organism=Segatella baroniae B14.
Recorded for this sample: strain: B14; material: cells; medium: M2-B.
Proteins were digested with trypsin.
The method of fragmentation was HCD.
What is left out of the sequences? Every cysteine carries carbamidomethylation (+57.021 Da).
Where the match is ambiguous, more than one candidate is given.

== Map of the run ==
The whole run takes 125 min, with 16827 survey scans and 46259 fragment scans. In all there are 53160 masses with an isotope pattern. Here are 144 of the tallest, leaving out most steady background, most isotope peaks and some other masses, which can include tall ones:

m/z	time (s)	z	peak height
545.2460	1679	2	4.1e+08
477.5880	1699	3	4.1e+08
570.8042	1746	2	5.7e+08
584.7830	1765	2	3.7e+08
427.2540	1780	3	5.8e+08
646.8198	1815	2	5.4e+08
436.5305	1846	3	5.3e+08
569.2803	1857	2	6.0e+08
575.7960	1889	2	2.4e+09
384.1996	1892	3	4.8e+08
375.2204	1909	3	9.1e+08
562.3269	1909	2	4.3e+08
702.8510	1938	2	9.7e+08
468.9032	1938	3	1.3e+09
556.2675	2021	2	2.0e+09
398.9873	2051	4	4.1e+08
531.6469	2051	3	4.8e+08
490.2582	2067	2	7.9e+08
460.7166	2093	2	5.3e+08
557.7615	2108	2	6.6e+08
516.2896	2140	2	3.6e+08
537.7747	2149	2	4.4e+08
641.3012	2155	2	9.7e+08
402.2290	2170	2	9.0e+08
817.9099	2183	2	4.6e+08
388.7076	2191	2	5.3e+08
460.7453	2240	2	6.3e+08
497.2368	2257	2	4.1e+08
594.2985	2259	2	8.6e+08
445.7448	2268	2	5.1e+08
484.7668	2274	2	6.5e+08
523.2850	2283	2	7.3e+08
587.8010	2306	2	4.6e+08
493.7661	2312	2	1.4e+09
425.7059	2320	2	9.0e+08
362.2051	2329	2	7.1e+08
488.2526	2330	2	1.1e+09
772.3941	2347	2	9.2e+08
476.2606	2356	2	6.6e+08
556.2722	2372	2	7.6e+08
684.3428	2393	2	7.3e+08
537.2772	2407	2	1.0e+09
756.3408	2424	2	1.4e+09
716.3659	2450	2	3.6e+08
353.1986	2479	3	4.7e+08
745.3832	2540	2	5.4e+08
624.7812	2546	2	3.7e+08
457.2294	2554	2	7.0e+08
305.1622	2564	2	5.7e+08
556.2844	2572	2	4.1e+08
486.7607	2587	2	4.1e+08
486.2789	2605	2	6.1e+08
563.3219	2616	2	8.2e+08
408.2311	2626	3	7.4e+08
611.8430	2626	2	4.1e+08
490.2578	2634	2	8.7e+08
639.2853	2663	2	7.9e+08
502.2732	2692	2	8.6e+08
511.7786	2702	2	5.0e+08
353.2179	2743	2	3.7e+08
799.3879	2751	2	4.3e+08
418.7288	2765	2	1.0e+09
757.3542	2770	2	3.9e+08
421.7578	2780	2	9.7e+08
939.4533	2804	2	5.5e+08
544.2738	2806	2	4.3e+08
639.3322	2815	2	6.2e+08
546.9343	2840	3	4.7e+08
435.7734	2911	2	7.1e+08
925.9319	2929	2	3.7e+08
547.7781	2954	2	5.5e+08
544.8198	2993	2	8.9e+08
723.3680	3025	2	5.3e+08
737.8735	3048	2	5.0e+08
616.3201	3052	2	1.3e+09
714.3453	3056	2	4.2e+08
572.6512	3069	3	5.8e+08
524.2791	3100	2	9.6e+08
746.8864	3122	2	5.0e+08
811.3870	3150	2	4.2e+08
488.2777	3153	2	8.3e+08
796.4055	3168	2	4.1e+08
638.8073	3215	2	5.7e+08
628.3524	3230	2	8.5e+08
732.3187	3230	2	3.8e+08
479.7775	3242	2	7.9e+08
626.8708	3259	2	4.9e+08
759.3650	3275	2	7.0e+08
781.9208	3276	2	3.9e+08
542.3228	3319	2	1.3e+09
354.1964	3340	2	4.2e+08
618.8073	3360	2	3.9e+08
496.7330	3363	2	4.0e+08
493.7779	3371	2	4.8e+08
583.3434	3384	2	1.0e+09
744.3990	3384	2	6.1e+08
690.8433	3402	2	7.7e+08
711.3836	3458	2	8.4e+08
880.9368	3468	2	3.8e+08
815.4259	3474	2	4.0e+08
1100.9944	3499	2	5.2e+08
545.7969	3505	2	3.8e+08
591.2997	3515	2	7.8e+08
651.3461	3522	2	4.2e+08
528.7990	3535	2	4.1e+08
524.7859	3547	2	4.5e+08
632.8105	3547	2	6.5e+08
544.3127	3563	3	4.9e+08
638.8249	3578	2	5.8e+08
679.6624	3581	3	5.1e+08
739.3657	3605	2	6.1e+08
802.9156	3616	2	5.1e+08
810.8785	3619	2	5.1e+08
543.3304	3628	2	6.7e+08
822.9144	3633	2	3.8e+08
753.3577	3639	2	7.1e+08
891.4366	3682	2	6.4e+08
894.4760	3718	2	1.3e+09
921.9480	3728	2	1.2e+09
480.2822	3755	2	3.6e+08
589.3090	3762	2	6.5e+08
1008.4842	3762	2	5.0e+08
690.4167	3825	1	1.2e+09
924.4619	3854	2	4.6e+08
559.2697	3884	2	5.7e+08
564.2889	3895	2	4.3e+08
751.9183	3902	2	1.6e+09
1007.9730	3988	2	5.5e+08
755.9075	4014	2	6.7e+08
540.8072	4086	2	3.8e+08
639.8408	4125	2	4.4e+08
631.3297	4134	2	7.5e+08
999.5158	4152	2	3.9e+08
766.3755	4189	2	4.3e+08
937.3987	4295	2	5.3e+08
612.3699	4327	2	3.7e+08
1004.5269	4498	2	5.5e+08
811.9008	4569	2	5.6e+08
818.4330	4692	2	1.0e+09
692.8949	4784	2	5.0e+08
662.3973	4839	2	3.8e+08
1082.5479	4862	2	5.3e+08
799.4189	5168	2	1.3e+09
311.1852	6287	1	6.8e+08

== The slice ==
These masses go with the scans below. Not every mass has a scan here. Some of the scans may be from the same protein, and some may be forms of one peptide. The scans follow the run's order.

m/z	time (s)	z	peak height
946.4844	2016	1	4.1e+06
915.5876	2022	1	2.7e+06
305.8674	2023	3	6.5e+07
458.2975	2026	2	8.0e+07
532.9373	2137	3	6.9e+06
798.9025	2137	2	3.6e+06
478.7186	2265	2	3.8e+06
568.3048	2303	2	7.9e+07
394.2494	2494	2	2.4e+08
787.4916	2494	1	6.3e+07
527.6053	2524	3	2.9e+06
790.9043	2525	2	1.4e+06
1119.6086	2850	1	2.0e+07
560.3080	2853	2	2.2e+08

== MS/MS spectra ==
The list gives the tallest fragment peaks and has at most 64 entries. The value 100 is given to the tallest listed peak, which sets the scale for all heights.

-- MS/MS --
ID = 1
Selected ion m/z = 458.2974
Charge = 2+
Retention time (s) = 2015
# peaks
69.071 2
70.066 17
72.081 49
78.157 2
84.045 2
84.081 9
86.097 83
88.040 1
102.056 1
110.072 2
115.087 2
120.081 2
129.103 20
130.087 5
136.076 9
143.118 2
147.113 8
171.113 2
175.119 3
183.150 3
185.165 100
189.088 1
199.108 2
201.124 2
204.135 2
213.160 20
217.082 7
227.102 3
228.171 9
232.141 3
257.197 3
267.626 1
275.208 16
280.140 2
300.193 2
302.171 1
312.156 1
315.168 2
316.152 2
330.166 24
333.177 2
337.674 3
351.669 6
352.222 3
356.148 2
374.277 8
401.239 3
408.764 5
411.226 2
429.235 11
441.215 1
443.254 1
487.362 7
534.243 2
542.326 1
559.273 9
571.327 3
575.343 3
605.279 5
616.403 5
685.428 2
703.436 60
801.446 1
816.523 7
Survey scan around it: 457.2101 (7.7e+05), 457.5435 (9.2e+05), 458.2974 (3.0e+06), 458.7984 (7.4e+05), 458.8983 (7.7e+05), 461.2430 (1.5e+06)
Matches:
1. VISEIVKK (confidence 99%)
Protein: YqeY family protein (PBR_2748, D8DZ35, Segatella baroniae)
Peak assignments: 185.165 a2, 86.097 Imm-L/I, 703.436 y6, 72.081 Imm-V, 330.166 int ISE, 129.103 y1-18, 213.160 b2, 275.208 y2, 429.235 b4, 228.171 int VK, 84.081 Imm-K-17, 147.113 y1, 374.277 y3, 816.523 y7, 487.362 y4, 217.082 int SE, 408.764 y7^2, 130.087 y1-17, 616.403 y5, 257.197 y2-18, 401.239 a4, 352.222 y6^2, 685.428 y6-18, 300.193 b3, 201.124 int IS, 84.045 Imm-E-18, 411.226 b4-18, 443.254 int ISEI, 189.088 int SE-28, 102.056 Imm-E, 312.156 int ISE-18
Probable second peptide in the scan: GANHGPAPIPEEGK, charge 3, m/z 458.57; its peaks: 204.135 y2, 333.177 y3, 534.243 b6, 559.273 y5, 605.279 b7

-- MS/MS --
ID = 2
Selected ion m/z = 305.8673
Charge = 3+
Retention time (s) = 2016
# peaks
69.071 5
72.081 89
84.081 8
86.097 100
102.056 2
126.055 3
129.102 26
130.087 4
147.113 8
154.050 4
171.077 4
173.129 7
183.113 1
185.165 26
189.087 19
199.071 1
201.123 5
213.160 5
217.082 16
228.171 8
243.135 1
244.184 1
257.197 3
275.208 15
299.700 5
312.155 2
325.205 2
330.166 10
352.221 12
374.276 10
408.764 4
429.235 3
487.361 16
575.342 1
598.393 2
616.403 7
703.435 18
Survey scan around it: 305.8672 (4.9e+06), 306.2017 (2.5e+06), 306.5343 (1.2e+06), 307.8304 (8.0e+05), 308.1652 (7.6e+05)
The same neutral mass as scan 1, at another charge and at about the same time. Recurring here: scan 1's y1, y2, y3, y4, y5, y6, y6^2 and y7^2.
Matches:
1. VISEIVKK (confidence 99%)
Protein: YqeY family protein (PBR_2748, D8DZ35, Segatella baroniae)
Peak assignments: 86.097 Imm-L/I, 72.081 Imm-V, 185.165 a2, 129.102 y1-18, 189.087 int SE-28, 703.435 y6, 487.361 y4, 217.082 int SE, 275.208 y2, 352.221 y6^2, 374.276 y3, 330.166 int ISE, 84.081 Imm-K-17, 147.113 y1, 228.171 int VK, 616.403 y5, 173.129 int IS-28, 201.123 int IS, 213.160 b2, 299.700 y5-18^2, 130.087 y1-17, 408.764 y7^2, 257.197 y2-18, 429.235 b4, 312.155 int ISE-18, 102.056 Imm-E, 598.393 y5-18, 243.135 int EI, 183.113 int IS-18, 199.071 int SE-18, 244.184 y4^2

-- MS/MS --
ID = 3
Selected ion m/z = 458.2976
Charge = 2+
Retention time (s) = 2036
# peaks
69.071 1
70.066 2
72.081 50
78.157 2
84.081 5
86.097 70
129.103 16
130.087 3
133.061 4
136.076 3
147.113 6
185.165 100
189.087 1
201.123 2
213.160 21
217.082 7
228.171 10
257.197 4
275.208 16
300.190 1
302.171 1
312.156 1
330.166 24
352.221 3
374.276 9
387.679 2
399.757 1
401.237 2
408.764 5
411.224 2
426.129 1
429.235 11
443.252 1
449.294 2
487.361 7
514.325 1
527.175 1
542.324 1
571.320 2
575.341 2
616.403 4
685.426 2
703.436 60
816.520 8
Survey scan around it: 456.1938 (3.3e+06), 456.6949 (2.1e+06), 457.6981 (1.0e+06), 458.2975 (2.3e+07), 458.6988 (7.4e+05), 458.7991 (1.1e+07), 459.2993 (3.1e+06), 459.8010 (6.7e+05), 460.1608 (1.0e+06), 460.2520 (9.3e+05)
Same precursor as scan 1 and at about the same time. Recurring here: scan 1's y2, y3, y4, y5, y6, y6^2, y7 and y7^2.
Matches:
1. VISEIVKK (confidence 99%)
Protein: YqeY family protein (PBR_2748, D8DZ35, Segatella baroniae)
Peak assignments: 185.165 a2, 86.097 Imm-L/I, 703.436 y6, 72.081 Imm-V, 330.166 int ISE, 213.160 b2, 129.103 y1-18, 275.208 y2, 429.235 b4, 228.171 int VK, 374.276 y3, 816.520 y7, 487.361 y4, 217.082 int SE, 147.113 y1, 408.764 y7^2, 84.081 Imm-K-17, 616.403 y5, 257.197 y2-18, 352.221 y6^2, 130.087 y1-17, 401.237 a4, 685.426 y6-18, 449.294 precursor-18^2, 201.123 int IS, 411.224 b4-18, 542.324 b5, 443.252 int ISEI, 312.156 int ISE-18, 300.190 b3, 189.087 int SE-28, 514.325 a5, 399.757 y7-18^2

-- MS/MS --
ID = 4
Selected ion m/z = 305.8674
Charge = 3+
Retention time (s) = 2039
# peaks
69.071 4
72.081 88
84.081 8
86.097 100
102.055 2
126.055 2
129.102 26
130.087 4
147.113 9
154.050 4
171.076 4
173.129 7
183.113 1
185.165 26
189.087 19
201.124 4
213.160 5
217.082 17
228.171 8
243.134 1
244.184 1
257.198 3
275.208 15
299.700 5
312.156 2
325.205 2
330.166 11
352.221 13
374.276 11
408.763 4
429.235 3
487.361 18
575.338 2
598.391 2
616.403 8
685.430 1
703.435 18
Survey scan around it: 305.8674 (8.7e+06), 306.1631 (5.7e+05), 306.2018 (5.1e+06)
The same neutral mass as scan 1, at another charge and at about the same time. The peaks in common include that scan's y1, y2, y3, y4, y5, y6, y6^2 and y7^2.
Matches:
1. VISEIVKK (confidence 99%)
Protein: YqeY family protein (PBR_2748, D8DZ35, Segatella baroniae)
Peak assignments: 86.097 Imm-L/I, 72.081 Imm-V, 185.165 a2, 129.102 y1-18, 189.087 int SE-28, 703.435 y6, 487.361 y4, 217.082 int SE, 275.208 y2, 352.221 y6^2, 374.276 y3, 330.166 int ISE, 147.113 y1, 84.081 Imm-K-17, 228.171 int VK, 616.403 y5, 173.129 int IS-28, 299.700 y5-18^2, 213.160 b2, 201.124 int IS, 130.087 y1-17, 408.763 y7^2, 257.198 y2-18, 429.235 b4, 312.156 int ISE-18, 598.391 y5-18, 102.055 Imm-E, 243.134 int EI, 183.113 int IS-18, 244.184 y4^2, 685.430 y6-18

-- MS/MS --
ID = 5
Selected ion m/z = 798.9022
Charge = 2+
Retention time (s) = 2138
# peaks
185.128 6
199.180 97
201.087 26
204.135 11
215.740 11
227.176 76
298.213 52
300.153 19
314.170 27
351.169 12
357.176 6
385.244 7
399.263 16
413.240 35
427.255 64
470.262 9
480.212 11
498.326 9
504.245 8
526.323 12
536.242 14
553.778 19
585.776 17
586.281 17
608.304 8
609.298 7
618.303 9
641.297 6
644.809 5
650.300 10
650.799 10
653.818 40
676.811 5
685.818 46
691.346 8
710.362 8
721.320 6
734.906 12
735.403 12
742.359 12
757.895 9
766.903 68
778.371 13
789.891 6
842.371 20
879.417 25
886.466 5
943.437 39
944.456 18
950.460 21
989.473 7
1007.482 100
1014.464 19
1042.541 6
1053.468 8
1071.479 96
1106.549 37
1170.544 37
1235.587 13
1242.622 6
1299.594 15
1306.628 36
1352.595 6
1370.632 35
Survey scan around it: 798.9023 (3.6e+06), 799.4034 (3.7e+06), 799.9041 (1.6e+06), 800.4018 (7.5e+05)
Matches:
1. IIAEVGATSM(+15.99)KEM(+15.99)GK (confidence 99%)
Protein: YqeY family protein (PBR_2748, D8DZ35, Segatella baroniae)
Peak assignments: 1007.482 y10-64, 199.180 a2, 1071.479 y10, 227.176 b2, 766.903 precursor-64^2, 427.255 b4, 298.213 b3, 685.818 y13^2, 653.818 y13-64^2, 1106.549 y11-64, 1170.544 y11, 1306.628 y13-64, 1370.632 y13, 413.240 int IAEV, 314.170 int IAE, 201.087 int AE, 879.417 y8-64, 950.460 y9-64, 842.371 y7, 1014.464 y9, 300.153 int AEV, 553.778 y11-64^2, 586.281 y11^2+i, 585.776 y11^2, 1299.594 y12, 536.242 y10^2, 778.371 y7-64, 1235.587 y12-64, 742.359 y14^2, 526.323 b5, 351.169 y3, 480.212 y4, 204.135 y2, 650.799 y12^2+i, 650.300 y12^2, 498.326 a5, 618.303 y12-64^2, 504.245 y10-64^2, 1053.468 y10-18, 691.346 y6-64, 710.362 y14-64^2, 608.304 y5, 789.891 precursor-18^2, 357.176 int AEVG, 185.128 int IA, 641.297 y12-18^2, 676.811 y13-18^2

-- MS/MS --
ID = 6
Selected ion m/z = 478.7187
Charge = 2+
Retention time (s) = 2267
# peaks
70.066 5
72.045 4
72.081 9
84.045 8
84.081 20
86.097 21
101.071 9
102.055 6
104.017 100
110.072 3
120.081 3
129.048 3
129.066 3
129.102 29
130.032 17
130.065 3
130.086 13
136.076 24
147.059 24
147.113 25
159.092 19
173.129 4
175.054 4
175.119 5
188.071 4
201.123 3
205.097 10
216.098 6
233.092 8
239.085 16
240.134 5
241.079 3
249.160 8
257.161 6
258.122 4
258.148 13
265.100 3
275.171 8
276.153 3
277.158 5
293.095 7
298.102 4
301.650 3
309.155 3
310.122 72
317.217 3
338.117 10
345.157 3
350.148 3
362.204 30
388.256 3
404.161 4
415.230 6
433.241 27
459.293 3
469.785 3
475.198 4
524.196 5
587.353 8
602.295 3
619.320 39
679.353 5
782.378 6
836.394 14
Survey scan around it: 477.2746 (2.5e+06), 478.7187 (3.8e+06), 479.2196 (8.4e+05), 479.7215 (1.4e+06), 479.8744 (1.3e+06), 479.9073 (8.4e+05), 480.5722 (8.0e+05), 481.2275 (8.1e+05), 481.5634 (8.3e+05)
Matches: no peptide assigned

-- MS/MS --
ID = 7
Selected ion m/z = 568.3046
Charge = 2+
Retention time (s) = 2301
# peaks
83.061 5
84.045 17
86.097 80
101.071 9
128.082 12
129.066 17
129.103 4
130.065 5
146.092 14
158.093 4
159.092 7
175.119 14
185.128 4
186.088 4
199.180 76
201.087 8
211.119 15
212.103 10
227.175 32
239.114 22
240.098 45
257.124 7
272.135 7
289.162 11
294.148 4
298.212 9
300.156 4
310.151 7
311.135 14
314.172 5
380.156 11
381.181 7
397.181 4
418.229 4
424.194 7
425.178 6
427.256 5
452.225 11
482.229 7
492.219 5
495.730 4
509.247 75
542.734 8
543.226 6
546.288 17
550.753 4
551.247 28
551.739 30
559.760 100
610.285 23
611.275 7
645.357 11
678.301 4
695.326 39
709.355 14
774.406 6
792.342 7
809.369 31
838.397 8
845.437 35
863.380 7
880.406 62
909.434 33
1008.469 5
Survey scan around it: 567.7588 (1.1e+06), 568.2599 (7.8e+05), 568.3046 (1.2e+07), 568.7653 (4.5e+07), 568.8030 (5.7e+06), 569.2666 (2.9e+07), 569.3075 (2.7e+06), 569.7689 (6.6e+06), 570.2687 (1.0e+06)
Relative to scan 5, the neutral mass is about 461.20 Da lighter. Recurring here: scan 5's b2, b3 and b4. Moved by the same mass: scan 5's y7 to 381.181 (y3 here), y10 to 610.285 (y6 here), y11 to 709.355 (y7 here), y12 to 838.397 (y8 here), y13 to 909.434 (y9 here).
Matches:
1. IIAEVGATSM(+15.99)K (confidence 99%)
Protein: YqeY family protein (PBR_2748, D8DZ35, Segatella baroniae)
Peak assignments: 86.097 Imm-L/I, 199.180 a2, 845.437 y9-64, 909.434 y9, 227.175 b2, 610.285 y6, 84.045 Imm-E-18, 546.288 y6-64, 709.355 y7, 645.357 y7-64, 298.212 b3, 838.397 y8, 381.181 y3, 482.229 y4, 427.256 b4, 314.172 int IAE, 300.156 int AEV, 294.148 y2, 418.229 y4-64, 129.103 y1-18
Probable second peptide in the scan: QQANWGYNR, charge 2, m/z 568.77; its peaks: 175.119 y1, 257.124 b2, 289.162 y2, 452.225 y3, 509.247 y4, 695.326 y5, 809.369 y6, 880.406 y7, 1008.469 y8

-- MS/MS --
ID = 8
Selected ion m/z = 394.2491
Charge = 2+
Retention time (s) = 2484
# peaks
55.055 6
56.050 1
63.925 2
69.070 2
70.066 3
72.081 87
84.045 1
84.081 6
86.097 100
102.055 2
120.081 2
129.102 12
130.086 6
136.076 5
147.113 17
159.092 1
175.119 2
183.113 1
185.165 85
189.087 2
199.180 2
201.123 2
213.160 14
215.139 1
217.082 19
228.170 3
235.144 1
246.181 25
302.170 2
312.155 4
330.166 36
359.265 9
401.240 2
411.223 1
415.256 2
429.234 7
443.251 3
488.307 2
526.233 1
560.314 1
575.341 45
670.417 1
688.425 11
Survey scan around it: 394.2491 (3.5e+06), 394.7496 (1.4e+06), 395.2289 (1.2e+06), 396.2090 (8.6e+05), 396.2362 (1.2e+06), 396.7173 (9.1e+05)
Relative to scan 2, the neutral mass is about 128.10 Da lighter. The peaks in common include scan 2's b2, b4 and y1. Moved by the same mass: scan 2's y3 to 246.181 (y2 here), y4 to 359.265 (y3 here), y5 to 488.307 (y4 here), y6 to 575.341 (y5 here).
Matches:
1. VISEIVK (confidence 99%)
Protein: YqeY family protein (PBR_2748, D8DZ35, Segatella baroniae)
Peak assignments: 86.097 Imm-L/I, 72.081 Imm-V, 185.165 a2, 575.341 y5, 330.166 int ISE, 246.181 y2, 217.082 int SE, 147.113 y1, 213.160 b2, 129.102 y1-18, 688.425 y6, 359.265 y3, 429.234 b4, 84.081 Imm-K-17, 130.086 y1-17, 312.155 int ISE-18, 228.170 y2-18, 443.251 int ISEI, 488.307 y4, 401.240 a4, 189.087 int SE-28, 102.055 Imm-E, 201.123 int IS, 411.223 b4-18, 183.113 int IS-18, 84.045 Imm-E-18, 670.417 y6-18

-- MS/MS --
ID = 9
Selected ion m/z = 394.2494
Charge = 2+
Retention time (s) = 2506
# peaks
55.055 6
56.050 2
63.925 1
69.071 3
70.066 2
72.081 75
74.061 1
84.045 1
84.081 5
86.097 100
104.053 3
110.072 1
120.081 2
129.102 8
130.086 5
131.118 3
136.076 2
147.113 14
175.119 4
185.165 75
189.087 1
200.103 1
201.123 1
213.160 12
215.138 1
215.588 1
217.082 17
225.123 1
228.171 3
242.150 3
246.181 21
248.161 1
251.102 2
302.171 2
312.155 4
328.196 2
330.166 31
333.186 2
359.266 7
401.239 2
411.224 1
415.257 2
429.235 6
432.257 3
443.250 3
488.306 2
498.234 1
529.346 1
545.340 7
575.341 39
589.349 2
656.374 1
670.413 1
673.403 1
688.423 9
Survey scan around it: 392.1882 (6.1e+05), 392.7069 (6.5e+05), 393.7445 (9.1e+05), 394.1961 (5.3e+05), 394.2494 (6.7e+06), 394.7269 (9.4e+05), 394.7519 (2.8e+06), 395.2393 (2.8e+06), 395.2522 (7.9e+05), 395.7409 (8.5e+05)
Same precursor as scan 8 and at about the same time. The peaks in common include scan 8's b2, b4, y1, y2, y3, y4, y5 and y6.
Matches:
1. VISEIVK (confidence 99%)
Protein: YqeY family protein (PBR_2748, D8DZ35, Segatella baroniae)
Peak assignments: 86.097 Imm-L/I, 185.165 a2, 72.081 Imm-V, 575.341 y5, 330.166 int ISE, 246.181 y2, 217.082 int SE, 147.113 y1, 213.160 b2, 688.423 y6, 129.102 y1-18, 359.266 y3, 429.235 b4, 84.081 Imm-K-17, 130.086 y1-17, 312.155 int ISE-18, 228.171 y2-18, 443.250 int ISEI, 488.306 y4, 401.239 a4, 201.123 int IS, 189.087 int SE-28, 84.045 Imm-E-18, 411.224 b4-18, 670.413 y6-18

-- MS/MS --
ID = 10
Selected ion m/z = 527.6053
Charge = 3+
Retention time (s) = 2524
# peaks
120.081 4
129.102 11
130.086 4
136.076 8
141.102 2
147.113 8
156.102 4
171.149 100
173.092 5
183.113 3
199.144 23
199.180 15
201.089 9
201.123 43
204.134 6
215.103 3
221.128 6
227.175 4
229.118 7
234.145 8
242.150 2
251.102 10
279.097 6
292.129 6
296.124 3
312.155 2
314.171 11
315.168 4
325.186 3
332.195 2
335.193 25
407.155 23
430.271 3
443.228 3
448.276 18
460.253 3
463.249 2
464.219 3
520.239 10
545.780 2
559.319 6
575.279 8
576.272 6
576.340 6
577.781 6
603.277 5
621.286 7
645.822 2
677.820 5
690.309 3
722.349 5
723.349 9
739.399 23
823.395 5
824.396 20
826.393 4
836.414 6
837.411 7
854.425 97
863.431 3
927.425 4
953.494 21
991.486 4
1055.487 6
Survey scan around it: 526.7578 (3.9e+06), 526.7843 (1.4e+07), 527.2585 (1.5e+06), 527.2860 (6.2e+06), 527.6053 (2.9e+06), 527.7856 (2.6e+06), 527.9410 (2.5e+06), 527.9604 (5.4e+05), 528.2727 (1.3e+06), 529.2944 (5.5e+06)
Relative to scan 5, this peptide measures about 16.00 Da lighter. The peaks in common include that scan's b2 and y2. Moved by the same mass, divided by the ion's charge: scan 5's y4 to 464.219, y10 to 1055.487, y11^2 to 577.781, y13^2 to 677.820.
Matches:
1. IIAEVGATSM(+15.99)KEMGK (confidence 70%)
2. IIAEVGATSMKEM(+15.99)GK (confidence 15%)
The doubt is over which residue is modified.
Protein: YqeY family protein (PBR_2748, D8DZ35, Segatella baroniae)
Peak assignments, taking the likeliest candidate: 199.180 a2, 129.102 y1-18, 147.113 y1, 1055.487 y10, 204.134 y2, 577.781 y11^2, 677.820 y13^2, 991.486 y10-64, 927.425 y8, 130.086 y1-17, 227.175 b2, 464.219 y4, 863.431 y8-64, 645.822 y13-64^2, 545.780 y11-64^2
Probable second peptide in the scan: DITFDQQGK, charge 2, m/z 526.26; its peaks: 229.118 b2, 332.195 y3, 460.253 y4, 575.279 y5, 722.349 y6, 823.395 y7

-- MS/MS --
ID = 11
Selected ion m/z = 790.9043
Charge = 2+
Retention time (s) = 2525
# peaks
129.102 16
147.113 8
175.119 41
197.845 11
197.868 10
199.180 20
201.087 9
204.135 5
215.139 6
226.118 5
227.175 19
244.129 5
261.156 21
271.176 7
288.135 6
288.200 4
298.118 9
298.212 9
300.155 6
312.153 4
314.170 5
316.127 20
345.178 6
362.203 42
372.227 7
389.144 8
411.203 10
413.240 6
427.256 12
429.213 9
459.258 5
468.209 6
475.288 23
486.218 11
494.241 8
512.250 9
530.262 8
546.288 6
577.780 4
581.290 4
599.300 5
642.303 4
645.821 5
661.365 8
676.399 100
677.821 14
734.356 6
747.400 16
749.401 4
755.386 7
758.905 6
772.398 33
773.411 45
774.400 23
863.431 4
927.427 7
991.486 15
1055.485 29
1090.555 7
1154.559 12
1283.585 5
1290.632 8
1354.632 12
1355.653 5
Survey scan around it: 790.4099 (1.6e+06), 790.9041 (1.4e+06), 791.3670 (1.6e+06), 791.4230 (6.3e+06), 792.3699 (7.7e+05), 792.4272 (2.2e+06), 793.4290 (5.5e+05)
Compared with scan 5, this peptide measures about 16.00 Da lighter. The peaks in common include scan 5's b2, b3, b4 and y2. Moved by the same mass, divided by the ion's charge: scan 5's y10 to 1055.485, y11 to 1154.559, y11^2 to 577.780, y12 to 1283.585, y12^2 to 642.303.
Matches:
1. IIAEVGATSMKEM(+15.99)GK (confidence 60%)
2. IIAEVGATSM(+15.99)KEMGK (confidence 35%)
The doubt is over which residue is modified.
Protein: YqeY family protein (PBR_2748, D8DZ35, Segatella baroniae)
Peak assignments, taking the likeliest candidate: 1055.485 y10, 199.180 a2, 227.175 b2, 129.102 y1-18, 991.486 y10-64, 677.821 y13^2, 1154.559 y11, 1354.632 y13, 427.256 b4, 298.212 b3, 147.113 y1, 1290.632 y13-64, 927.427 y8, 1090.555 y11-64, 413.240 int IAEV, 300.155 int AEV, 758.905 precursor-64^2, 734.356 y14^2, 314.170 int IAE, 1283.585 y12, 204.135 y2, 645.821 y13-64^2, 577.780 y11^2, 642.303 y12^2, 863.431 y8-64

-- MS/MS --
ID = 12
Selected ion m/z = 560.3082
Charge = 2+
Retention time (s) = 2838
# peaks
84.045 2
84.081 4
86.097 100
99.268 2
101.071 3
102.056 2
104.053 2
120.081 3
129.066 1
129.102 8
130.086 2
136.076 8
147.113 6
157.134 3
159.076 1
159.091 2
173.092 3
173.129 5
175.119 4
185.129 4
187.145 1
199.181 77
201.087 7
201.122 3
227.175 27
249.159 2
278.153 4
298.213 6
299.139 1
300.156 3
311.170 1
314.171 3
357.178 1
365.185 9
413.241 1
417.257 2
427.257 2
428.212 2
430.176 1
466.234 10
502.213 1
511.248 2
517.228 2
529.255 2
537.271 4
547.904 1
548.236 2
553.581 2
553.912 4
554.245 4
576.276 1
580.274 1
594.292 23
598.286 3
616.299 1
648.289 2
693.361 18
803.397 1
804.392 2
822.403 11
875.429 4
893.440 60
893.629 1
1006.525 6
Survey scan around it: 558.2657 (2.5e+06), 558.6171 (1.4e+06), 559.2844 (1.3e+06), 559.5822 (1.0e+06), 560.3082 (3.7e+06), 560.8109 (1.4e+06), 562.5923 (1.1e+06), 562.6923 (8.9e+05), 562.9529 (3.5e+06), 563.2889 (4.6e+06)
Compared with scan 7, this peptide measures about 15.99 Da lighter. Recurring here: that scan's b2, b3 and b4. Moved by the same mass: scan 7's y2 to 278.153, y3 to 365.185, y4 to 466.234, y6 to 594.292, y7 to 693.361.
Matches:
1. IIAEVGATSMK (confidence 99%)
Protein: YqeY family protein (PBR_2748, D8DZ35, Segatella baroniae)
Peak assignments: 86.097 Imm-L/I, 199.181 a2, 893.440 y9, 227.175 b2, 594.292 y6, 693.361 y7, 822.403 y8, 466.234 y4, 365.185 y3, 129.102 y1-18, 201.087 int AE, 1006.525 y10, 298.213 b3, 147.113 y1, 185.129 int IA, 84.081 Imm-K-17, 537.271 y5, 278.153 y2, 875.429 y9-18, 314.171 int IAE, 173.092 int AT, 300.156 int AEV, 101.071 int GA-28, 157.134 int IA-28, 427.257 b4, 804.392 y8-18, 130.086 y1-17, 84.045 Imm-E-18, 102.056 Imm-E, 104.053 Imm-M, 576.276 y6-18, 413.241 int IAEV, 129.066 int GA, 357.178 int AEVG

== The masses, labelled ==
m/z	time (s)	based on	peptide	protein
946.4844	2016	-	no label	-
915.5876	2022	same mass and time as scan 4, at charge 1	VISEIVKK	YqeY family protein (D8DZ35)
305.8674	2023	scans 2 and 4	VISEIVKK	YqeY family protein (D8DZ35)
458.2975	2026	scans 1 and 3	VISEIVKK	YqeY family protein (D8DZ35)
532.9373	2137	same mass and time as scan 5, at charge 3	IIAEVGATSM(+15.99)KEM(+15.99)GK	YqeY family protein (D8DZ35)
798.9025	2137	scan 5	IIAEVGATSM(+15.99)KEM(+15.99)GK	YqeY family protein (D8DZ35)
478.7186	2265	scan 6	no label	-
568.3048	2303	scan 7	IIAEVGATSM(+15.99)K	YqeY family protein (D8DZ35)
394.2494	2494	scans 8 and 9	VISEIVK	YqeY family protein (D8DZ35)
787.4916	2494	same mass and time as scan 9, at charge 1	VISEIVK	YqeY family protein (D8DZ35)
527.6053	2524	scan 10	IIAEVGATSM(+15.99)KEMGK (site uncertain)	YqeY family protein (D8DZ35)
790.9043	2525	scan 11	IIAEVGATSMKEM(+15.99)GK (site uncertain)	YqeY family protein (D8DZ35)
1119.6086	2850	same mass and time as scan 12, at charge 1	IIAEVGATSMK	YqeY family protein (D8DZ35)
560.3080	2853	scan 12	IIAEVGATSMK	YqeY family protein (D8DZ35)

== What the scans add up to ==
- Scans 1, 2, 3, 4, 5, 7, 8, 9, 10, 11 and 12: 4 peptides of YqeY family protein (PBR_2748, D8DZ35, Segatella baroniae). These scans cover residues 108-122 and 139-146 of its 149 residues.